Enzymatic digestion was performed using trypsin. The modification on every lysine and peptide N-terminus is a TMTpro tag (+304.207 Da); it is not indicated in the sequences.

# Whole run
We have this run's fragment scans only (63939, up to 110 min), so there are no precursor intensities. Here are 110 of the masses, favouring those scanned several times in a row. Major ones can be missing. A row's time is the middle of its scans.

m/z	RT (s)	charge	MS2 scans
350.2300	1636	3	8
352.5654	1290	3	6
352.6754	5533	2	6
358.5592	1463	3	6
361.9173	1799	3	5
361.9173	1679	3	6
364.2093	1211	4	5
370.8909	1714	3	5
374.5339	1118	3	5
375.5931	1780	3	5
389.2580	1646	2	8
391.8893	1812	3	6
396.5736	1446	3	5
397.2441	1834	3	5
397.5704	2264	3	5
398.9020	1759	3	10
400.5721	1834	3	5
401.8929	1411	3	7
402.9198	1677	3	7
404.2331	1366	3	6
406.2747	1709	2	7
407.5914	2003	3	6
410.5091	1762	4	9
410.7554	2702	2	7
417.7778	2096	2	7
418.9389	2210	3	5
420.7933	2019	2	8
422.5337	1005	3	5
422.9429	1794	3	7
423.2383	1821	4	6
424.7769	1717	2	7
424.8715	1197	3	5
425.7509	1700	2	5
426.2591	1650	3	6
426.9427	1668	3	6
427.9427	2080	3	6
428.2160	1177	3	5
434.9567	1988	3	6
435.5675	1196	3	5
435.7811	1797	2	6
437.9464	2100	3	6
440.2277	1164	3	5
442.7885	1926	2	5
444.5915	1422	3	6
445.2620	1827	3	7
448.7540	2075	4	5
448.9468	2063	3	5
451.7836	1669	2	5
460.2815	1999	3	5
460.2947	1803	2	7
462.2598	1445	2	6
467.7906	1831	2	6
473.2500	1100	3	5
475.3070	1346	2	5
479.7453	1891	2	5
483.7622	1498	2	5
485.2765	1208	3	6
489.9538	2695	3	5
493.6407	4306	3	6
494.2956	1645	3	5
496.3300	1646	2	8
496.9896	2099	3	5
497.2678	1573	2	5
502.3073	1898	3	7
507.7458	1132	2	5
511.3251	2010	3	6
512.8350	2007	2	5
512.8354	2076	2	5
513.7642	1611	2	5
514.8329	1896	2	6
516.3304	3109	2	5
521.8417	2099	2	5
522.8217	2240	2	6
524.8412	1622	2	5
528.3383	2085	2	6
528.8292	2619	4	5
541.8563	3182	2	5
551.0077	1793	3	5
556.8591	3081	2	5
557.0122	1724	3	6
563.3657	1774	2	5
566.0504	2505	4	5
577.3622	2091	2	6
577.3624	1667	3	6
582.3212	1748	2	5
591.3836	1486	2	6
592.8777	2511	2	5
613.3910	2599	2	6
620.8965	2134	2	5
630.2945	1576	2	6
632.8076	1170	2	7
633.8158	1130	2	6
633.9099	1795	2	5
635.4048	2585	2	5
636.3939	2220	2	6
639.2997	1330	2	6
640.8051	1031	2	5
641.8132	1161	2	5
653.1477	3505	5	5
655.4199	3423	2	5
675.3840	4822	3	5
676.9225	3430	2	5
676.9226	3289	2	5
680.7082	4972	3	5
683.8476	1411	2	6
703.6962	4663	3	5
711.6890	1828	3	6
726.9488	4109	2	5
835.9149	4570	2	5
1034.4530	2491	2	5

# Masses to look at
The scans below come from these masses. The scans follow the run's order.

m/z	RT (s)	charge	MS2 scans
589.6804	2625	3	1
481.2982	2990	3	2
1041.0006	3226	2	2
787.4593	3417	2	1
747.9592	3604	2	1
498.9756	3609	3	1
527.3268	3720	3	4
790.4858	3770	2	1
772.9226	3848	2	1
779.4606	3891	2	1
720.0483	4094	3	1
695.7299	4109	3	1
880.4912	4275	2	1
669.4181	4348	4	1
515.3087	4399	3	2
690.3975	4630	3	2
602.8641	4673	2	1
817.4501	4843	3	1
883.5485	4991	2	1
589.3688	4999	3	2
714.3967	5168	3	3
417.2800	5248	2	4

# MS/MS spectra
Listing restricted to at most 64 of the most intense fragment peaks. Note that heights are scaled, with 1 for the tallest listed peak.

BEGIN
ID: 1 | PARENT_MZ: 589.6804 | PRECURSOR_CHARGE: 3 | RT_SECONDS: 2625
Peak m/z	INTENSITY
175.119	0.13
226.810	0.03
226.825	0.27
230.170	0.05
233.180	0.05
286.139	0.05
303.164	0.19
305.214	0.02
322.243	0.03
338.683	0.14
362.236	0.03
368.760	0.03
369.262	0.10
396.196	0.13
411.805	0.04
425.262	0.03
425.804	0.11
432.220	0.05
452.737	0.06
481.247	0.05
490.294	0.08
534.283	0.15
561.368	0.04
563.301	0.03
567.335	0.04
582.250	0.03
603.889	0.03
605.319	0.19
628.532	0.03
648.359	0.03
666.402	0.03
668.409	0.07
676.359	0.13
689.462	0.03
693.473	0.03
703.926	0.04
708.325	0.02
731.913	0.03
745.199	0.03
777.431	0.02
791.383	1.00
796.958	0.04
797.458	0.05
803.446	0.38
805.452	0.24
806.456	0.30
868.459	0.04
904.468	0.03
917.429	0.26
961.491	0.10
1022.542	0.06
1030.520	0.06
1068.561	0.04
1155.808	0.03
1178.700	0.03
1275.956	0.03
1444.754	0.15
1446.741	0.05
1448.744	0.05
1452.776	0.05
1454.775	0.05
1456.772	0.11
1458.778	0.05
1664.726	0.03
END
Fragment ions: 917.429 (y9), 175.119 (y1), 425.804 (b2²⁺), 369.262 (b1²⁺), 668.409 (b7²⁺), 1030.520 (y10), 797.458 (b10²⁺+i), 432.220 (y4), 703.926 (b8²⁺), 796.958 (b10²⁺), 603.889 (b6²⁺), 305.214 (cleaved tag)
Peptide call: KLPGTTEAADR
Estimated probability: 90%

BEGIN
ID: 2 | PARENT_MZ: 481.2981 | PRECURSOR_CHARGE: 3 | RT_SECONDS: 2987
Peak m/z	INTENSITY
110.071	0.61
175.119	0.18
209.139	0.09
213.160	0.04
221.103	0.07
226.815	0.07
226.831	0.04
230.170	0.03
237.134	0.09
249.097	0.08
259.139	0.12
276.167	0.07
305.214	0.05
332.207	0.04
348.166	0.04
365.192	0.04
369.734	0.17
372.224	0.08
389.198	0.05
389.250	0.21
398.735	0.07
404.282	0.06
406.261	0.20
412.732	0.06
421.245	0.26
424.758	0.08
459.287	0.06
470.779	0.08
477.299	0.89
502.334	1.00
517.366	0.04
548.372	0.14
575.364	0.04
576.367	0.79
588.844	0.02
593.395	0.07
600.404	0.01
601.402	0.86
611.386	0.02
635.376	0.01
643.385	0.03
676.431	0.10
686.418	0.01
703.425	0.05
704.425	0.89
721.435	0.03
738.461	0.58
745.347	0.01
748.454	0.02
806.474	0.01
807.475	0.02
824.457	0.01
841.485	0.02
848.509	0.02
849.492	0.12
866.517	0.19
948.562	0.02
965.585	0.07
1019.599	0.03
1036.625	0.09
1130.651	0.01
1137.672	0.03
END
Fragment ions: 502.334 (y4), 477.299 (b2), 704.425 (b4), 601.402 (y5), 576.367 (b3), 110.071 (immonium H), 738.461 (y6), 421.245 (b5²⁺), 389.250 (y3), 406.261 (b1), 866.517 (y7), 175.119 (y1), 369.734 (y6²⁺), 548.372 (a3), 259.139 (y2-NH3), 849.492 (y7-NH3), 676.431 (a4), 1036.625 (y9), 209.139 (internal-HV-CO), 237.134 (internal-HV), 424.758 (y7-H2O²⁺), 372.224 (y3-NH3), 470.779 (b6²⁺), 965.585 (y8), 276.167 (y2), 412.732 (b5-NH3²⁺), 459.287 (b2-H2O), 305.214 (cleaved tag), 213.160 (internal-VI), 365.192 (internal-VQH), 721.435 (y6-NH3), 1019.599 (y9-NH3), 848.509 (y7-H2O), 841.485 (b5), 948.562 (y8-NH3), 686.418 (b4-H2O), 824.457 (b5-NH3)
Peptide call: TAVQHVILTR
Estimated probability: 99%

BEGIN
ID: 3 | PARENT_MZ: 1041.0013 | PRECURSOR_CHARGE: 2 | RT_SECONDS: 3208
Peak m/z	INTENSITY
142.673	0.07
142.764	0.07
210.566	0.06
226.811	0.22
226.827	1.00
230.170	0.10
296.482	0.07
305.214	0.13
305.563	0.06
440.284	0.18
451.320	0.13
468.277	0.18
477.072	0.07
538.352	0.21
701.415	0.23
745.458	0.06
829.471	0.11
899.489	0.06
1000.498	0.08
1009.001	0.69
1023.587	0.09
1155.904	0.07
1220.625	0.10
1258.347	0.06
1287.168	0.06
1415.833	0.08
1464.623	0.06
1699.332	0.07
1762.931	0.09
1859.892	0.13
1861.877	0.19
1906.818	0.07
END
Fragment ions: 1009.001 (prec-CH4SO²⁺), 701.415 (y3), 538.352 (y2), 440.284 (a1), 468.277 (b1), 451.320 (y1), 305.214 (cleaved tag), 829.471 (y4), 1220.625 (y7)
Peptide call: YMM[Oxidation]DNNYQYSK
Estimated probability: 60%
Alternative assignments: YM[Oxidation]MDNNYQYSK, probability 35%

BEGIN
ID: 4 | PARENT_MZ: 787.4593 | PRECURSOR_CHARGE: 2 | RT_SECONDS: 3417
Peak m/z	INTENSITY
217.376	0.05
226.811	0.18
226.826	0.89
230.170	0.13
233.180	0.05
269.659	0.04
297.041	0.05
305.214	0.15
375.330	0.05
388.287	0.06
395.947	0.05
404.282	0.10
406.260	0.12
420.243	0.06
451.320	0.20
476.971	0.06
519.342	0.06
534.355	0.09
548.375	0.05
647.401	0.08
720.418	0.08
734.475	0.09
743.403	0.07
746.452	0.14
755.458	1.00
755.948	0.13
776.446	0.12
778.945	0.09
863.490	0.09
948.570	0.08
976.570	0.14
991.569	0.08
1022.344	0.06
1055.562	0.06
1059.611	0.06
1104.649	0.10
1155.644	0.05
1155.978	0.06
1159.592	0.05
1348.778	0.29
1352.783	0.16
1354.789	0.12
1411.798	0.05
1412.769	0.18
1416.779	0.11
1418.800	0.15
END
Fragment ions: 755.458 (prec-CH4SO²⁺), 451.320 (y1), 305.214 (cleaved tag), 976.570 (b6), 406.260 (b1), 776.446 (b4), 1104.649 (y7-CH4SO), 778.945 (prec-NH3²⁺), 534.355 (y2-CH4SO), 734.475 (y4-CH4SO), 863.490 (b5), 948.570 (a6), 991.569 (y6-CH4SO), 647.401 (b3), 519.342 (b2), 1055.562 (y6)
Peptide call: TLQESLM[Oxidation]K
Estimated probability: 99%

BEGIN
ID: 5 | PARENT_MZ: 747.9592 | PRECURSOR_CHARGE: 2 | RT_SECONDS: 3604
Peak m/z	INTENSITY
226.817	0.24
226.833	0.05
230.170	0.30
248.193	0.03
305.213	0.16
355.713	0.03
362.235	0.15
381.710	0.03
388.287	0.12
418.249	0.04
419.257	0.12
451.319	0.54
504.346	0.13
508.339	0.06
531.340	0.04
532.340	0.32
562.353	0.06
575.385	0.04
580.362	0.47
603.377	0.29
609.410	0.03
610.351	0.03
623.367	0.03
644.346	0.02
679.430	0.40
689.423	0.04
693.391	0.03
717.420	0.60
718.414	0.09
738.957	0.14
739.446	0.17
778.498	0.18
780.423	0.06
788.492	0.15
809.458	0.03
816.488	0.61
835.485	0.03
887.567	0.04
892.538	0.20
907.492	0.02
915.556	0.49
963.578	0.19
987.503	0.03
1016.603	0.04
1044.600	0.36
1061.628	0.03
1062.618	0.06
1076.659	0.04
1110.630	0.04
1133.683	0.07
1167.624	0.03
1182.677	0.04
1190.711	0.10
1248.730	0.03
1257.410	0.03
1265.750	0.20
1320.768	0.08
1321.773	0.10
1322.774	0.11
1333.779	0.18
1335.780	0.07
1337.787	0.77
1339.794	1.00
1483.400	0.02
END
Fragment ions: 816.488 (b6), 717.420 (b5), 451.319 (y1), 915.556 (b7), 580.362 (y2), 679.430 (y3), 1044.600 (b8), 532.340 (b3), 603.377 (b4), 892.538 (y5), 963.578 (y6), 778.498 (y4), 739.446 (prec-NH3²⁺), 305.213 (cleaved tag), 362.235 (b1), 788.492 (a6), 738.957 (prec-H2O²⁺), 504.346 (a3), 419.257 (b2), 1133.683 (y8), 562.353 (y2-H2O), 689.423 (a5), 575.385 (a4), 1016.603 (a8), 1076.659 (y7), 887.567 (a7)
Peptide call: GGLANVVEK
Estimated probability: 99%

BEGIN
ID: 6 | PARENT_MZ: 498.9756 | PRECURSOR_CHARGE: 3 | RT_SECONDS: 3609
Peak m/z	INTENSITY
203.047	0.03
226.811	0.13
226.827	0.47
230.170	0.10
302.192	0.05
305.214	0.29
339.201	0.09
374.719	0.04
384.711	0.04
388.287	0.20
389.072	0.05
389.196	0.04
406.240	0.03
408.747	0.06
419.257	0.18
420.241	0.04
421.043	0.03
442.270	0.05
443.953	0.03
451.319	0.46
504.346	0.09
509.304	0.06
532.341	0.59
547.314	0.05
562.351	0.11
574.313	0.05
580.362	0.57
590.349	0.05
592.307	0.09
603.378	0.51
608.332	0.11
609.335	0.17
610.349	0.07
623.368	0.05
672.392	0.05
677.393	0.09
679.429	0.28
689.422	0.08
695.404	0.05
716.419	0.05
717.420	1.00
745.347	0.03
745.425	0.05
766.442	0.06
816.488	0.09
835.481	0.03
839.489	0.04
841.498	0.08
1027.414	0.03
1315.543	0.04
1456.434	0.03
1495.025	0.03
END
Same neutral mass as scan 5, at another charge and at about the same time. The peaks in common include scan 5's b2, b3, b4, b5, b6, y1, y2 and y3.
Fragment ions: 717.420 (b5), 532.341 (b3), 580.362 (y2), 603.378 (b4), 451.319 (y1), 305.214 (cleaved tag), 679.429 (y3), 419.257 (b2), 562.351 (y2-H2O), 504.346 (a3), 816.488 (b6), 689.422 (a5)
Peptide call: GGLANVVEK
Estimated probability: 99%

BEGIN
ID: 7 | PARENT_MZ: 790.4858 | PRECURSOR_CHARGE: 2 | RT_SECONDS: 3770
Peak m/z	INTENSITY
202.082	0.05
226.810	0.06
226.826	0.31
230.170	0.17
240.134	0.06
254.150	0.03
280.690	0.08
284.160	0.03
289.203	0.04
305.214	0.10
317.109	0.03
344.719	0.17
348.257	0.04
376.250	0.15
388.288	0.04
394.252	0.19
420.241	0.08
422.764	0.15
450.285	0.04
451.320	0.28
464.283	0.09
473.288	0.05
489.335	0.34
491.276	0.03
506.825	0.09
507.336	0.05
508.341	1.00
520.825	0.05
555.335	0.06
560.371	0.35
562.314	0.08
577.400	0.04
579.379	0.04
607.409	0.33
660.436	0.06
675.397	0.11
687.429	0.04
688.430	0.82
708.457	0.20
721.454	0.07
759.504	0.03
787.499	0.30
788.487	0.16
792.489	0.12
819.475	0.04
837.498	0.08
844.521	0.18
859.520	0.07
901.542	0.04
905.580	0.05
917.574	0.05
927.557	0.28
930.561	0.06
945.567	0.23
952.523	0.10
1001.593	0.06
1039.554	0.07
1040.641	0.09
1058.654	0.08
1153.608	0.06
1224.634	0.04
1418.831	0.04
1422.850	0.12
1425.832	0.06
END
Fragment ions: 451.320 (y1), 788.487 (b5), 792.489 (y5), 675.397 (b4), 305.214 (cleaved tag), 562.314 (b3), 420.241 (b1), 859.520 (b6), 721.454 (y4), 1001.593 (b8), 930.561 (b7), 905.580 (y6), 579.379 (y2), 491.276 (b2)
Peptide call: DAALIAAAQK
Estimated probability: 90%
Likely co-fragmented peptide: AIAQVGTISANSDETVGK (3+, m/z 790.44): 489.335 (b2), 508.341 (y2), 560.371 (b3), 607.409 (y3), 688.430 (b4), 708.457 (y4), 787.499 (b5), 837.498 (y5), 844.521 (b6), 945.567 (b7), 952.523 (y6), 1039.554 (y7), 1058.654 (b8), 1153.608 (y8), 1224.634 (y9)

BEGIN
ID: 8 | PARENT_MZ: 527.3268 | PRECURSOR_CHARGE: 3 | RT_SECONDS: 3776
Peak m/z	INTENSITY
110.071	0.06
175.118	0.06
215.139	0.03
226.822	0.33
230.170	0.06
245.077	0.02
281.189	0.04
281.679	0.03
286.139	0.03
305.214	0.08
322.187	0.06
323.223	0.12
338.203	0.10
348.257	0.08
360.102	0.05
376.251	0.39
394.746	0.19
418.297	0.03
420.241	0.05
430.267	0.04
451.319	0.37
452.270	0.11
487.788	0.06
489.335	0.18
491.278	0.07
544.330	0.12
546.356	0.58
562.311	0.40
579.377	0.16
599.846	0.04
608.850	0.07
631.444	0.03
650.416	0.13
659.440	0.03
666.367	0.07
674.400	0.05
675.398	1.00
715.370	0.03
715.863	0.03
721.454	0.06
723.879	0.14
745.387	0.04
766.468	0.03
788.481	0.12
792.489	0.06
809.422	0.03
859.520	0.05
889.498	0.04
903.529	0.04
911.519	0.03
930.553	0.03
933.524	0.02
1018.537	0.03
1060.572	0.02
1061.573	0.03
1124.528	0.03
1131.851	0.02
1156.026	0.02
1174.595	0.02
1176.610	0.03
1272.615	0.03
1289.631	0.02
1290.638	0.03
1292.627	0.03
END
The same neutral mass as scan 7, in a different charge state and at about the same time. Shared peaks include scan 7's b4, b5, b6, b7, y1, y2, y4 and y5.
Fragment ions: 675.398 (b4), 562.311 (b3), 451.319 (y1), 579.377 (y2), 650.416 (y3), 788.481 (b5), 305.214 (cleaved tag), 491.278 (b2), 792.489 (y5), 721.454 (y4), 859.520 (b6), 420.241 (b1), 281.679 (y2-NH3²⁺), 930.553 (b7)
Peptide call: DAALIAAAQK
Estimated probability: 99%

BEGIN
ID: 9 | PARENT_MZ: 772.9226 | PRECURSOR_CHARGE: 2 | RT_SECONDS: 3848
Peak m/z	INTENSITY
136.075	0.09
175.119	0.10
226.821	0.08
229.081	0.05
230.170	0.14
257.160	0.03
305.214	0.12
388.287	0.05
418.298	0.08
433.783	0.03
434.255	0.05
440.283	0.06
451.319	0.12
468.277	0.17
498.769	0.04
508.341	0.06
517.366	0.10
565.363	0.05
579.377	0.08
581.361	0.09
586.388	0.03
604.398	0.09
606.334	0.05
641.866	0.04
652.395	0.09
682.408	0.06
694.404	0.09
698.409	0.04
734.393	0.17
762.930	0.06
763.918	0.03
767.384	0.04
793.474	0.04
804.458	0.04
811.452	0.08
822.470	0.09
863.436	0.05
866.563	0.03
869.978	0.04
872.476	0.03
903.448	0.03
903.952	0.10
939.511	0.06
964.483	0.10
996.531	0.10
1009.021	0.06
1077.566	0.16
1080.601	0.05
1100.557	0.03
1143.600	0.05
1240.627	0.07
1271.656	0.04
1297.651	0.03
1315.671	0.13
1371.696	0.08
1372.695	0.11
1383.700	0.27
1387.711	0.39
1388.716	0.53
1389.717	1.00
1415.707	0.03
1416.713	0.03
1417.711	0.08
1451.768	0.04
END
Fragment ions: 734.393 (y6), 468.277 (b1), 1077.566 (y9), 305.214 (cleaved tag), 964.483 (y8), 175.119 (y1), 996.531 (b6), 581.361 (b2), 136.075 (immonium Y), 811.452 (b4), 440.283 (a1), 939.511 (b5), 682.408 (b3), 606.334 (y5), 1143.600 (b7), 863.436 (y7), 1271.656 (b8), 763.918 (prec-H2O²⁺), 257.160 (y2-NH3)
Peptide call: YLTEQGFQVR
Estimated probability: 99%

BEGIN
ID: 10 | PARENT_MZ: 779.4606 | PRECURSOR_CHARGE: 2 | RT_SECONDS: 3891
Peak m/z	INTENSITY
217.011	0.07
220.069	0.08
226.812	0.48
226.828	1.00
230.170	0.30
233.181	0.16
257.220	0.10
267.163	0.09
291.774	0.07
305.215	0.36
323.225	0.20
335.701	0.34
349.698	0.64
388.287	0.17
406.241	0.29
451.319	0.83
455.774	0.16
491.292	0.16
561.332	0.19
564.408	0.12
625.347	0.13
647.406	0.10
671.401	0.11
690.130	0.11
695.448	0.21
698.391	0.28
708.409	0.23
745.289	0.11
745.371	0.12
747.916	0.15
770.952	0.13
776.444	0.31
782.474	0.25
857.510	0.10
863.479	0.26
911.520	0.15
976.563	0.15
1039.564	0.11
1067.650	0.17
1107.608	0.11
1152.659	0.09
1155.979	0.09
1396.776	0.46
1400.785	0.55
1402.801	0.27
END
Against scan 4, this peptide measures about 16.00 Da lighter. Recurring here: that scan's b3, b4, b5, b6 and y1. Moved by the same mass: that scan's y6 to 1039.564.
Fragment ions: 451.319 (y1), 305.215 (cleaved tag), 776.444 (b4), 863.479 (b5), 782.474 (y4), 695.448 (y3), 911.520 (y5), 976.563 (b6), 770.952 (prec-NH3²⁺), 1039.564 (y6), 1107.608 (b7), 647.406 (b3), 1152.659 (y7)
Peptide call: TLQESLMK
Estimated probability: 99%

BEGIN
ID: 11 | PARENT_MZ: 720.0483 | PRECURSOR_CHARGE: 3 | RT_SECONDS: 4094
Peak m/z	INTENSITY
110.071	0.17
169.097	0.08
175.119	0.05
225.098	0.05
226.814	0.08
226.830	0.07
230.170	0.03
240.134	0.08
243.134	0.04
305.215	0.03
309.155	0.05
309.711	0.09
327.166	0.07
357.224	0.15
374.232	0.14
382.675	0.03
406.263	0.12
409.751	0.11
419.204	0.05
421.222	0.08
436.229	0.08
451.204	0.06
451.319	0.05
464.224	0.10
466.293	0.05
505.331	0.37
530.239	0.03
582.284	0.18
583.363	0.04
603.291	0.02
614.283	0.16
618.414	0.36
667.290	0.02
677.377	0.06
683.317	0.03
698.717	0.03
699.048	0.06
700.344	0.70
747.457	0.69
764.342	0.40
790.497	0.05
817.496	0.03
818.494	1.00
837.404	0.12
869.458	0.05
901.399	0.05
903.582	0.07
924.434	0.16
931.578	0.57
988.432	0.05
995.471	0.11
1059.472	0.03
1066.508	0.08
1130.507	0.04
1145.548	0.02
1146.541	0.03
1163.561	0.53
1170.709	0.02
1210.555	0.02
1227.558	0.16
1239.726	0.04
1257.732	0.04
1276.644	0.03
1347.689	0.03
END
Fragment ions: 818.494 (b5), 700.344 (y6-CH4SO), 747.457 (b4), 931.578 (b6), 1163.561 (y11-CH4SO), 764.342 (y6), 505.331 (b2), 618.414 (b3), 582.284 (y11-CH4SO²⁺), 110.071 (immonium H), 614.283 (y11²⁺), 924.434 (y8-CH4SO), 1227.558 (y11), 357.224 (y3-CH4SO), 837.404 (y7-CH4SO), 406.263 (b1), 995.471 (y9-CH4SO), 464.224 (internal-PAASH), 1066.508 (y10-CH4SO), 421.222 (y3), 240.134 (internal-PAA), 169.097 (internal-PA), 903.582 (a6), 327.166 (internal-PAAS), 699.048 (prec-CH4SO³⁺+i), 451.204 (y7²⁺), 988.432 (y8), 901.399 (y7), 419.204 (y7-CH4SO²⁺), 225.098 (internal-SH), 869.458 (b14²⁺), 175.119 (y1), 790.497 (a5), 243.134 (internal-LE), 1239.726 (b10-H2O), 1130.507 (y10), 1257.732 (b10), 530.239 (y9²⁺), 698.717 (prec-CH4SO³⁺), 1276.644 (y12-CH4SO), 305.215 (cleaved tag), 1059.472 (y9), 382.675 (y6²⁺), 1347.689 (y13-CH4SO), 667.290 (y5), 1170.709 (b9), 603.291 (y5-CH4SO)
Peptide call: TVLEALPAASHPMDVM[Oxidation]R
Estimated probability: 99%

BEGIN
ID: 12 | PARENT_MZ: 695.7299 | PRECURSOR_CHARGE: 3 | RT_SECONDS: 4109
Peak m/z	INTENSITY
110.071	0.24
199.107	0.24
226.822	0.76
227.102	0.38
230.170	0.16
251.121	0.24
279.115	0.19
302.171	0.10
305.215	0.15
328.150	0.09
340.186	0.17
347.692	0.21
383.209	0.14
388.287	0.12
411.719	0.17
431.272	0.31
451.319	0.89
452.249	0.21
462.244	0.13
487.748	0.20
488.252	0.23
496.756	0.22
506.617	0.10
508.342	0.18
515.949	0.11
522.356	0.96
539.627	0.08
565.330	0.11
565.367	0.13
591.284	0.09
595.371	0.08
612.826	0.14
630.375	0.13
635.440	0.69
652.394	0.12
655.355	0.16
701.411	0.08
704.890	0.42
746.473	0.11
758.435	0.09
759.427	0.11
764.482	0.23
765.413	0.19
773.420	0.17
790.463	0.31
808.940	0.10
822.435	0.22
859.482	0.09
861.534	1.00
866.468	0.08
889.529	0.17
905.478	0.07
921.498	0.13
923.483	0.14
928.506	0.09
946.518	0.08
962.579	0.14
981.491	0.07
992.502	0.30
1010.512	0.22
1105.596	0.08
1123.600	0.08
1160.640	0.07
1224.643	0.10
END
Fragment ions: 861.534 (y5), 522.356 (y2), 451.319 (y1), 635.440 (y3), 227.102 (internal-PE), 431.272 (y5²⁺), 992.502 (b7-H2O), 199.107 (internal-TP), 764.482 (y4), 822.435 (b5), 1010.512 (b7), 452.249 (b1), 765.413 (b4), 340.186 (internal-PEL), 305.215 (cleaved tag), 923.483 (b6), 962.579 (y6), 630.375 (b3-CH4SO), 746.473 (y4-H2O), 565.330 (b2), 1224.643 (b9), 302.171 (internal-TSI), 758.435 (b5-CH4SO), 328.150 (internal-TPE), 859.482 (b6-CH4SO), 1123.600 (b8), 701.411 (b4-CH4SO), 946.518 (b7-CH4SO), 1105.596 (b8-H2O), 1160.640 (b9-CH4SO), 905.478 (b6-H2O)
Peptide call: M[Oxidation]LEAGTSITPELAK
Estimated probability: 99%

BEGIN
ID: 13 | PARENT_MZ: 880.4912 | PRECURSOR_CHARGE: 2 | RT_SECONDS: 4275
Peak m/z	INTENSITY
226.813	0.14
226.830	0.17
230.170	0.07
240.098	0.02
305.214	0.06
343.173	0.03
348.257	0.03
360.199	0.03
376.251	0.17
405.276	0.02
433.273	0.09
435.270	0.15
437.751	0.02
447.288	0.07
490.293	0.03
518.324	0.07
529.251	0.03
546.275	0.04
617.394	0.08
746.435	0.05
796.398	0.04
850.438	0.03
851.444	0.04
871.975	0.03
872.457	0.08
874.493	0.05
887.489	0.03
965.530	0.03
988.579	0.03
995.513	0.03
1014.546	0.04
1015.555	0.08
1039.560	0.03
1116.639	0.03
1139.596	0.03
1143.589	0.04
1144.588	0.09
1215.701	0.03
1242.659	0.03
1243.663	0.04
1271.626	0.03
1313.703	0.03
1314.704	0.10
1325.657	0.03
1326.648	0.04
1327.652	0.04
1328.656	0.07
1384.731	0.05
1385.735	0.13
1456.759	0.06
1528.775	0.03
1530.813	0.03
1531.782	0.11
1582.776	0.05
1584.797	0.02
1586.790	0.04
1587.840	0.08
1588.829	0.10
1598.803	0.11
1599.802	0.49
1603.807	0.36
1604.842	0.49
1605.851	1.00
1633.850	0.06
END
Fragment ions: 376.251 (b1), 617.394 (b4), 518.324 (b3), 447.288 (b2), 305.214 (cleaved tag), 746.435 (b5), 1384.731 (y12), 874.493 (b6), 1243.663 (y10+i), 1014.546 (y8), 546.275 (y4), 1143.589 (y9), 348.257 (a1), 871.975 (prec-NH3²⁺), 529.251 (y4-NH3), 360.199 (y3), 1313.703 (y11), 1242.659 (y10), 343.173 (y3-NH3)
Peptide call: AAAVEQLQVWGQR
Estimated probability: 99%

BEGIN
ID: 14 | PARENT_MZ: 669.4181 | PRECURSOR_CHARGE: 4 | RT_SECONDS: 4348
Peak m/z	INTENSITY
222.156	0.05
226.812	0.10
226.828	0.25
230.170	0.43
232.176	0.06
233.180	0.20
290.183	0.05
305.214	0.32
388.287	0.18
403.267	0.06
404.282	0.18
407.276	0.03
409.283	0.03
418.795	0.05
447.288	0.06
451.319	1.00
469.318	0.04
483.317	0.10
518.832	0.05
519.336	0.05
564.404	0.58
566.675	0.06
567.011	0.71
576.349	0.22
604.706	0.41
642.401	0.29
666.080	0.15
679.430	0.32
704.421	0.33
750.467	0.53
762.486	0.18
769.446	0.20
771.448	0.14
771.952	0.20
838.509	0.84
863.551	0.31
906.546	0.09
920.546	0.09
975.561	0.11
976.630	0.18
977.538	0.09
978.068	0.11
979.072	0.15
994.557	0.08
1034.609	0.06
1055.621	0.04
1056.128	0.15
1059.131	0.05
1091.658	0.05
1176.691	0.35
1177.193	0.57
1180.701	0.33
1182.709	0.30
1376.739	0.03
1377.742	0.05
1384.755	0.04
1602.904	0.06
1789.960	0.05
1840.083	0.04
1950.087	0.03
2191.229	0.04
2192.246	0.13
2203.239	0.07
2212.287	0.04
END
Fragment ions: 451.319 (y1), 567.011 (b7³⁺), 564.404 (y2), 750.467 (y4), 604.706 (b8³⁺), 704.421 (b11³⁺), 679.430 (y3), 305.214 (cleaved tag), 863.551 (y5), 642.401 (b9³⁺), 576.349 (b5²⁺), 976.630 (y6), 404.282 (b1), 762.486 (y8²⁺), 1056.128 (b11²⁺), 666.080 (b10³⁺), 483.317 (b3²⁺), 906.546 (b8²⁺), 1091.658 (y7), 519.336 (b4²⁺+i), 518.832 (b4²⁺), 418.795 (b2²⁺)
Peptide call: VKEADKDIIADLK
Estimated probability: 99%

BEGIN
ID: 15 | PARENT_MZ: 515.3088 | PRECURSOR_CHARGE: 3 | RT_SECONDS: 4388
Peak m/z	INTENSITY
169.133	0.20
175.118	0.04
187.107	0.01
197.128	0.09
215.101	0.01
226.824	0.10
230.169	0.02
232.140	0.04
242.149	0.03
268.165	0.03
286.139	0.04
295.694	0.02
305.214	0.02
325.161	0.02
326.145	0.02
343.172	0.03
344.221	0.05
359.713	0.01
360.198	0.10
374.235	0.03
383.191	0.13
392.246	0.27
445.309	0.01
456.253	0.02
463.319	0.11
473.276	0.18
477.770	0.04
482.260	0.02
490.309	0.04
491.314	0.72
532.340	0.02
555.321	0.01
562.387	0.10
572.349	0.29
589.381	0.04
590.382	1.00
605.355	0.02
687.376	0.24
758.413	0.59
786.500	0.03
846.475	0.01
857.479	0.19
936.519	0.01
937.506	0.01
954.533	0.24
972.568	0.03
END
Fragment ions: 590.382 (b3), 491.314 (b2), 758.413 (y7), 572.349 (y5), 392.246 (b1), 954.533 (y9), 687.376 (y6), 169.133 (internal-VP-CO), 857.479 (y8), 383.191 (internal-PVAD), 463.319 (a2), 360.198 (y3), 562.387 (a3), 197.128 (internal-VP), 477.770 (y9²⁺), 286.139 (internal-VAD), 232.140 (y2), 175.118 (y1), 268.165 (internal-PVA), 343.172 (y3-NH3), 786.500 (b5), 972.568 (b7), 242.149 (internal-LQ), 482.260 (internal-PVADV), 456.253 (y4-NH3), 305.214 (cleaved tag), 937.506 (y9-NH3), 555.321 (y5-NH3), 187.107 (internal-DV-CO), 215.101 (internal-DV), 936.519 (y9-H2O)
Peptide call: SVVPVADVLQGR
Estimated probability: 99%

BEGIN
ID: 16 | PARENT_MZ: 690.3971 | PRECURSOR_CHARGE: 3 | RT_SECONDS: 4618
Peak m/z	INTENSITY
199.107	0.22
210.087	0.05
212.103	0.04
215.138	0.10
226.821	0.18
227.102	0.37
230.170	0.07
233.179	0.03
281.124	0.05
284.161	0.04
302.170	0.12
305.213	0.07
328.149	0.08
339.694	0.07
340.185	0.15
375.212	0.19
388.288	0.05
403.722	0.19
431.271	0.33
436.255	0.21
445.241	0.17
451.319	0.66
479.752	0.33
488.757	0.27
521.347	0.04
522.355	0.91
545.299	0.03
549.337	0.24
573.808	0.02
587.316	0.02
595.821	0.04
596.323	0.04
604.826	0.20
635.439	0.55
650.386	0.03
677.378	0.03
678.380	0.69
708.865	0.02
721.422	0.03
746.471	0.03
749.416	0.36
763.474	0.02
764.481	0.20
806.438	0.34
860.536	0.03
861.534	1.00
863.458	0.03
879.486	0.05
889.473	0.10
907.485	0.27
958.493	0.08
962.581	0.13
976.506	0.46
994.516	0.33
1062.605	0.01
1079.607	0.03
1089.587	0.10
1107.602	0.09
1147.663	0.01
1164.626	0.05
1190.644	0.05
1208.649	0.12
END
Against scan 12, the neutral mass is about 16.00 Da lighter. Shared peaks include scan 12's y1, y2, y3, y4, y5, y5²⁺ and y6. Shifted by that mass: that scan's b1 to 436.255, b2 to 549.337, b4 to 749.416, b5 to 806.438, b6 to 907.485.
Fragment ions: 861.534 (y5), 522.355 (y2), 678.380 (b3), 451.319 (y1), 635.439 (y3), 976.506 (b7-H2O), 227.102 (internal-PE), 749.416 (b4), 806.438 (b5), 431.271 (y5²⁺), 994.516 (b7), 907.485 (b6), 549.337 (b2), 199.107 (internal-TP), 436.255 (b1), 764.481 (y4), 340.185 (internal-PEL), 962.581 (y6), 302.170 (internal-TSI), 1208.649 (b9), 215.138 (internal-IT), 889.473 (b6-H2O), 1089.587 (b8-H2O), 1107.602 (b8), 328.149 (internal-TPE), 305.213 (cleaved tag), 1190.644 (b9-H2O), 879.486 (a6), 521.347 (a2), 284.161 (internal-TSI-H2O), 746.471 (y4-H2O), 1079.607 (a8), 650.386 (a3), 721.422 (a4)
Peptide call: MLEAGTSITPELAK
Estimated probability: 99%

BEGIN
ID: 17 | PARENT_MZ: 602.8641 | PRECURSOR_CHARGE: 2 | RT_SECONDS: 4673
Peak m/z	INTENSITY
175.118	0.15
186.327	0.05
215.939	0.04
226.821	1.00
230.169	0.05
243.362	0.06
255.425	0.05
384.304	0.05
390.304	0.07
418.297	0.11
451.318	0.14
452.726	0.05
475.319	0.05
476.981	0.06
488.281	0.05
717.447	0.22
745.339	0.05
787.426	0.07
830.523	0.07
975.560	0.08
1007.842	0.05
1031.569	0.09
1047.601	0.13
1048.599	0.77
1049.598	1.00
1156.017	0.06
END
Fragment ions: 717.447 (b4), 175.118 (y1), 418.297 (b1), 787.426 (y7), 830.523 (b5), 390.304 (a1), 488.281 (y4)
Peptide call: LADLLAER
Estimated probability: 95%

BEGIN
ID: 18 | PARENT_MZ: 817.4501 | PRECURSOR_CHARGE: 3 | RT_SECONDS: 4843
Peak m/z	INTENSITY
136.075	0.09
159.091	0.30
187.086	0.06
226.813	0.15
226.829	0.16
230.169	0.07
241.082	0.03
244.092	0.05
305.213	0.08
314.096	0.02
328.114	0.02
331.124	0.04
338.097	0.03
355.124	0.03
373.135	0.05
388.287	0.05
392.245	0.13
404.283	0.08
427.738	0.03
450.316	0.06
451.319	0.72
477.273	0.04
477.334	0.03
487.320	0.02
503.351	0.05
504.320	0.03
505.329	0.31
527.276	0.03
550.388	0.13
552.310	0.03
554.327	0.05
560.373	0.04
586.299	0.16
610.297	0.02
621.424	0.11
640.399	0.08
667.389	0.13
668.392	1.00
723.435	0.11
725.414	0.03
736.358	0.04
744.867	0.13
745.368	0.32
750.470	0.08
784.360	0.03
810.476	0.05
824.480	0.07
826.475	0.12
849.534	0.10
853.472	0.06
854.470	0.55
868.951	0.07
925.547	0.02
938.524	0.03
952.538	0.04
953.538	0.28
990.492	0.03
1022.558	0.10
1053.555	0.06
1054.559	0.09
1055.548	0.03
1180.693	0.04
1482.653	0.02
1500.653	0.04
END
Fragment ions: 451.319 (y1), 550.388 (y2), 621.424 (y3), 723.435 (b4), 849.534 (y5), 136.075 (immonium Y), 750.470 (y4), 404.283 (b1), 305.213 (cleaved tag), 1053.555 (b7), 810.476 (b5), 503.351 (b2), 560.373 (b3), 331.124 (internal-SQD), 938.524 (b6)
Peptide call: VVGYSQDYSNAIVEAVK
Estimated probability: 99%

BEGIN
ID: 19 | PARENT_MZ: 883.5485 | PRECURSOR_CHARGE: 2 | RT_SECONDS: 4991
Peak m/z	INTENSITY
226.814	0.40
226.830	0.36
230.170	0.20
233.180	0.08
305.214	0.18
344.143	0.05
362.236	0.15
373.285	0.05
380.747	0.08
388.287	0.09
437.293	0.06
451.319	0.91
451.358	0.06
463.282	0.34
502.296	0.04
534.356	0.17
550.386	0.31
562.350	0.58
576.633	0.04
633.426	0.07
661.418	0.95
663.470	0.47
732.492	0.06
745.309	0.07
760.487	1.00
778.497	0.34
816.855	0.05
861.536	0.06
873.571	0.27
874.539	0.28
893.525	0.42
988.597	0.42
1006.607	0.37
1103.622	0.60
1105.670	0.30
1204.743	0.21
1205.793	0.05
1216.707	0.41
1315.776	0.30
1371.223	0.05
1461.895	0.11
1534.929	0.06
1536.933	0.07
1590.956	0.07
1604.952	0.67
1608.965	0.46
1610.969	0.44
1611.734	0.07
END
Fragment ions: 760.487 (b5), 661.418 (b4), 451.319 (y1), 1103.622 (b8), 562.350 (b3), 663.470 (y3), 988.597 (b7), 893.525 (y5), 1216.707 (b9), 1006.607 (y6), 463.282 (b2), 778.497 (y4), 550.386 (y2), 1105.670 (y7), 1315.776 (b10), 874.539 (prec-H2O²⁺), 873.571 (b6), 1204.743 (y8), 305.214 (cleaved tag), 534.356 (a3), 362.236 (b1), 633.426 (a4), 732.492 (a5), 344.143 (internal-IDD)
Peptide call: GTVVVIDDLVK
Estimated probability: 99%

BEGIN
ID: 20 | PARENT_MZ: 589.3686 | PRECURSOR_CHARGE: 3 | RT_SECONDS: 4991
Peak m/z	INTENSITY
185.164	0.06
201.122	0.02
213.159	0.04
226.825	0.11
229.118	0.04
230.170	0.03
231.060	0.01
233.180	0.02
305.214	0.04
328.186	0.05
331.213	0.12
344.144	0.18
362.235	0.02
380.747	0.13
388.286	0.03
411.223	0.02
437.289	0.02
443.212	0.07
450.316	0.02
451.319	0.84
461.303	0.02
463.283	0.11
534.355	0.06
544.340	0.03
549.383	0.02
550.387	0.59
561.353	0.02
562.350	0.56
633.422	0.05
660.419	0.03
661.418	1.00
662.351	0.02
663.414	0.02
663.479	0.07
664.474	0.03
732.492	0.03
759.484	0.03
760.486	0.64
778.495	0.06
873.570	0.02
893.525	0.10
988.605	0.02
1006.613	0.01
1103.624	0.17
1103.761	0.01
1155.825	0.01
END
The same neutral mass as scan 19, in a different charge state and at about the same time. The peaks in common include that scan's b6, b7, b8, y1, y2, y4, y5 and y6.
Fragment ions: 661.418 (b4), 451.319 (y1), 760.486 (b5), 550.387 (y2), 562.350 (b3), 344.144 (internal-IDD), 1103.624 (b8), 380.747 (y4-H2O²⁺), 463.283 (b2), 893.525 (y5), 443.212 (internal-VIDD), 778.495 (y4), 185.164 (internal-VI-CO), 534.355 (a3), 633.422 (a4), 328.186 (internal-VID), 305.214 (cleaved tag), 229.118 (internal-ID), 213.159 (internal-VI), 544.340 (b3-H2O), 732.492 (a5), 988.605 (b7), 873.570 (b6), 362.235 (b1), 201.122 (internal-TV), 231.060 (internal-DD), 1006.613 (y6)
Peptide call: GTVVVIDDLVK
Estimated probability: 99%

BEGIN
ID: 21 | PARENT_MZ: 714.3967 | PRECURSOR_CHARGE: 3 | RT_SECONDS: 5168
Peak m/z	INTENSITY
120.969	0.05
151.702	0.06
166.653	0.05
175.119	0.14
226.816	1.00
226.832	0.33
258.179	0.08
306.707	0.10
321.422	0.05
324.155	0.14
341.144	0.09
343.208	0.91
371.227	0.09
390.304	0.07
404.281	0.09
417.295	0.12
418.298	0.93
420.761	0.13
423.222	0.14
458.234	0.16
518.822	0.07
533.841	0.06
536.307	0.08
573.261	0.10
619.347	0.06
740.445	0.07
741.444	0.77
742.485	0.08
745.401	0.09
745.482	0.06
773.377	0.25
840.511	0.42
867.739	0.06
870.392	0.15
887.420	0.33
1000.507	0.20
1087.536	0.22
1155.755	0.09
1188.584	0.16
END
Fragment ions: 418.298 (b1), 343.208 (y3), 741.444 (b4), 840.511 (b5), 887.420 (y8), 773.377 (y7), 1087.536 (y10), 1000.507 (y9), 458.234 (y4), 1188.584 (y11), 870.392 (y8-NH3), 175.119 (y1), 423.222 (internal-PPEV), 324.155 (internal-PPE), 573.261 (y5), 536.307 (internal-PPEVL), 390.304 (a1)
Peptide call: IPPEVLTSLNSIDDPAR
Estimated probability: 99%

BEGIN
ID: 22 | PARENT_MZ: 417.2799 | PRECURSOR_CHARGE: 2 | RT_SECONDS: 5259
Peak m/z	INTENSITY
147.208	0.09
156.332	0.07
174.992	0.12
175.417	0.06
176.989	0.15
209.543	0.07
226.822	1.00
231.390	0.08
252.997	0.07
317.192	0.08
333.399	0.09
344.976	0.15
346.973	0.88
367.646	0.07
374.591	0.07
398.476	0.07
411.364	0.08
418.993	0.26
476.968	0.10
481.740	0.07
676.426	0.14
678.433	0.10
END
Fragment ions: none
Peptide call: no peptide assigned

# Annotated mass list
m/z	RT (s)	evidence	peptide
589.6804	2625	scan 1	KLPGTTEAADR
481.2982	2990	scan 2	TAVQHVILTR
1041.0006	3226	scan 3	YMM[Oxidation]DNNYQYSK (site uncertain)
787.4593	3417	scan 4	TLQESLM[Oxidation]K
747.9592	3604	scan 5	GGLANVVEK
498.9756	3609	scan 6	GGLANVVEK
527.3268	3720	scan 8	DAALIAAAQK
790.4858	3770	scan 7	DAALIAAAQK
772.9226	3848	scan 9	YLTEQGFQVR
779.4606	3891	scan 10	TLQESLMK
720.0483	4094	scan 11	TVLEALPAASHPMDVM[Oxidation]R
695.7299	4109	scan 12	M[Oxidation]LEAGTSITPELAK
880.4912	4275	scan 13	AAAVEQLQVWGQR
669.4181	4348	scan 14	VKEADKDIIADLK
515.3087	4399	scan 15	SVVPVADVLQGR
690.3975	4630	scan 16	MLEAGTSITPELAK
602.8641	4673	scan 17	LADLLAER
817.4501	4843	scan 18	VVGYSQDYSNAIVEAVK
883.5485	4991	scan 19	GTVVVIDDLVK
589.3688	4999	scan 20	GTVVVIDDLVK
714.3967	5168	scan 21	IPPEVLTSLNSIDDPAR
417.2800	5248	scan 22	no label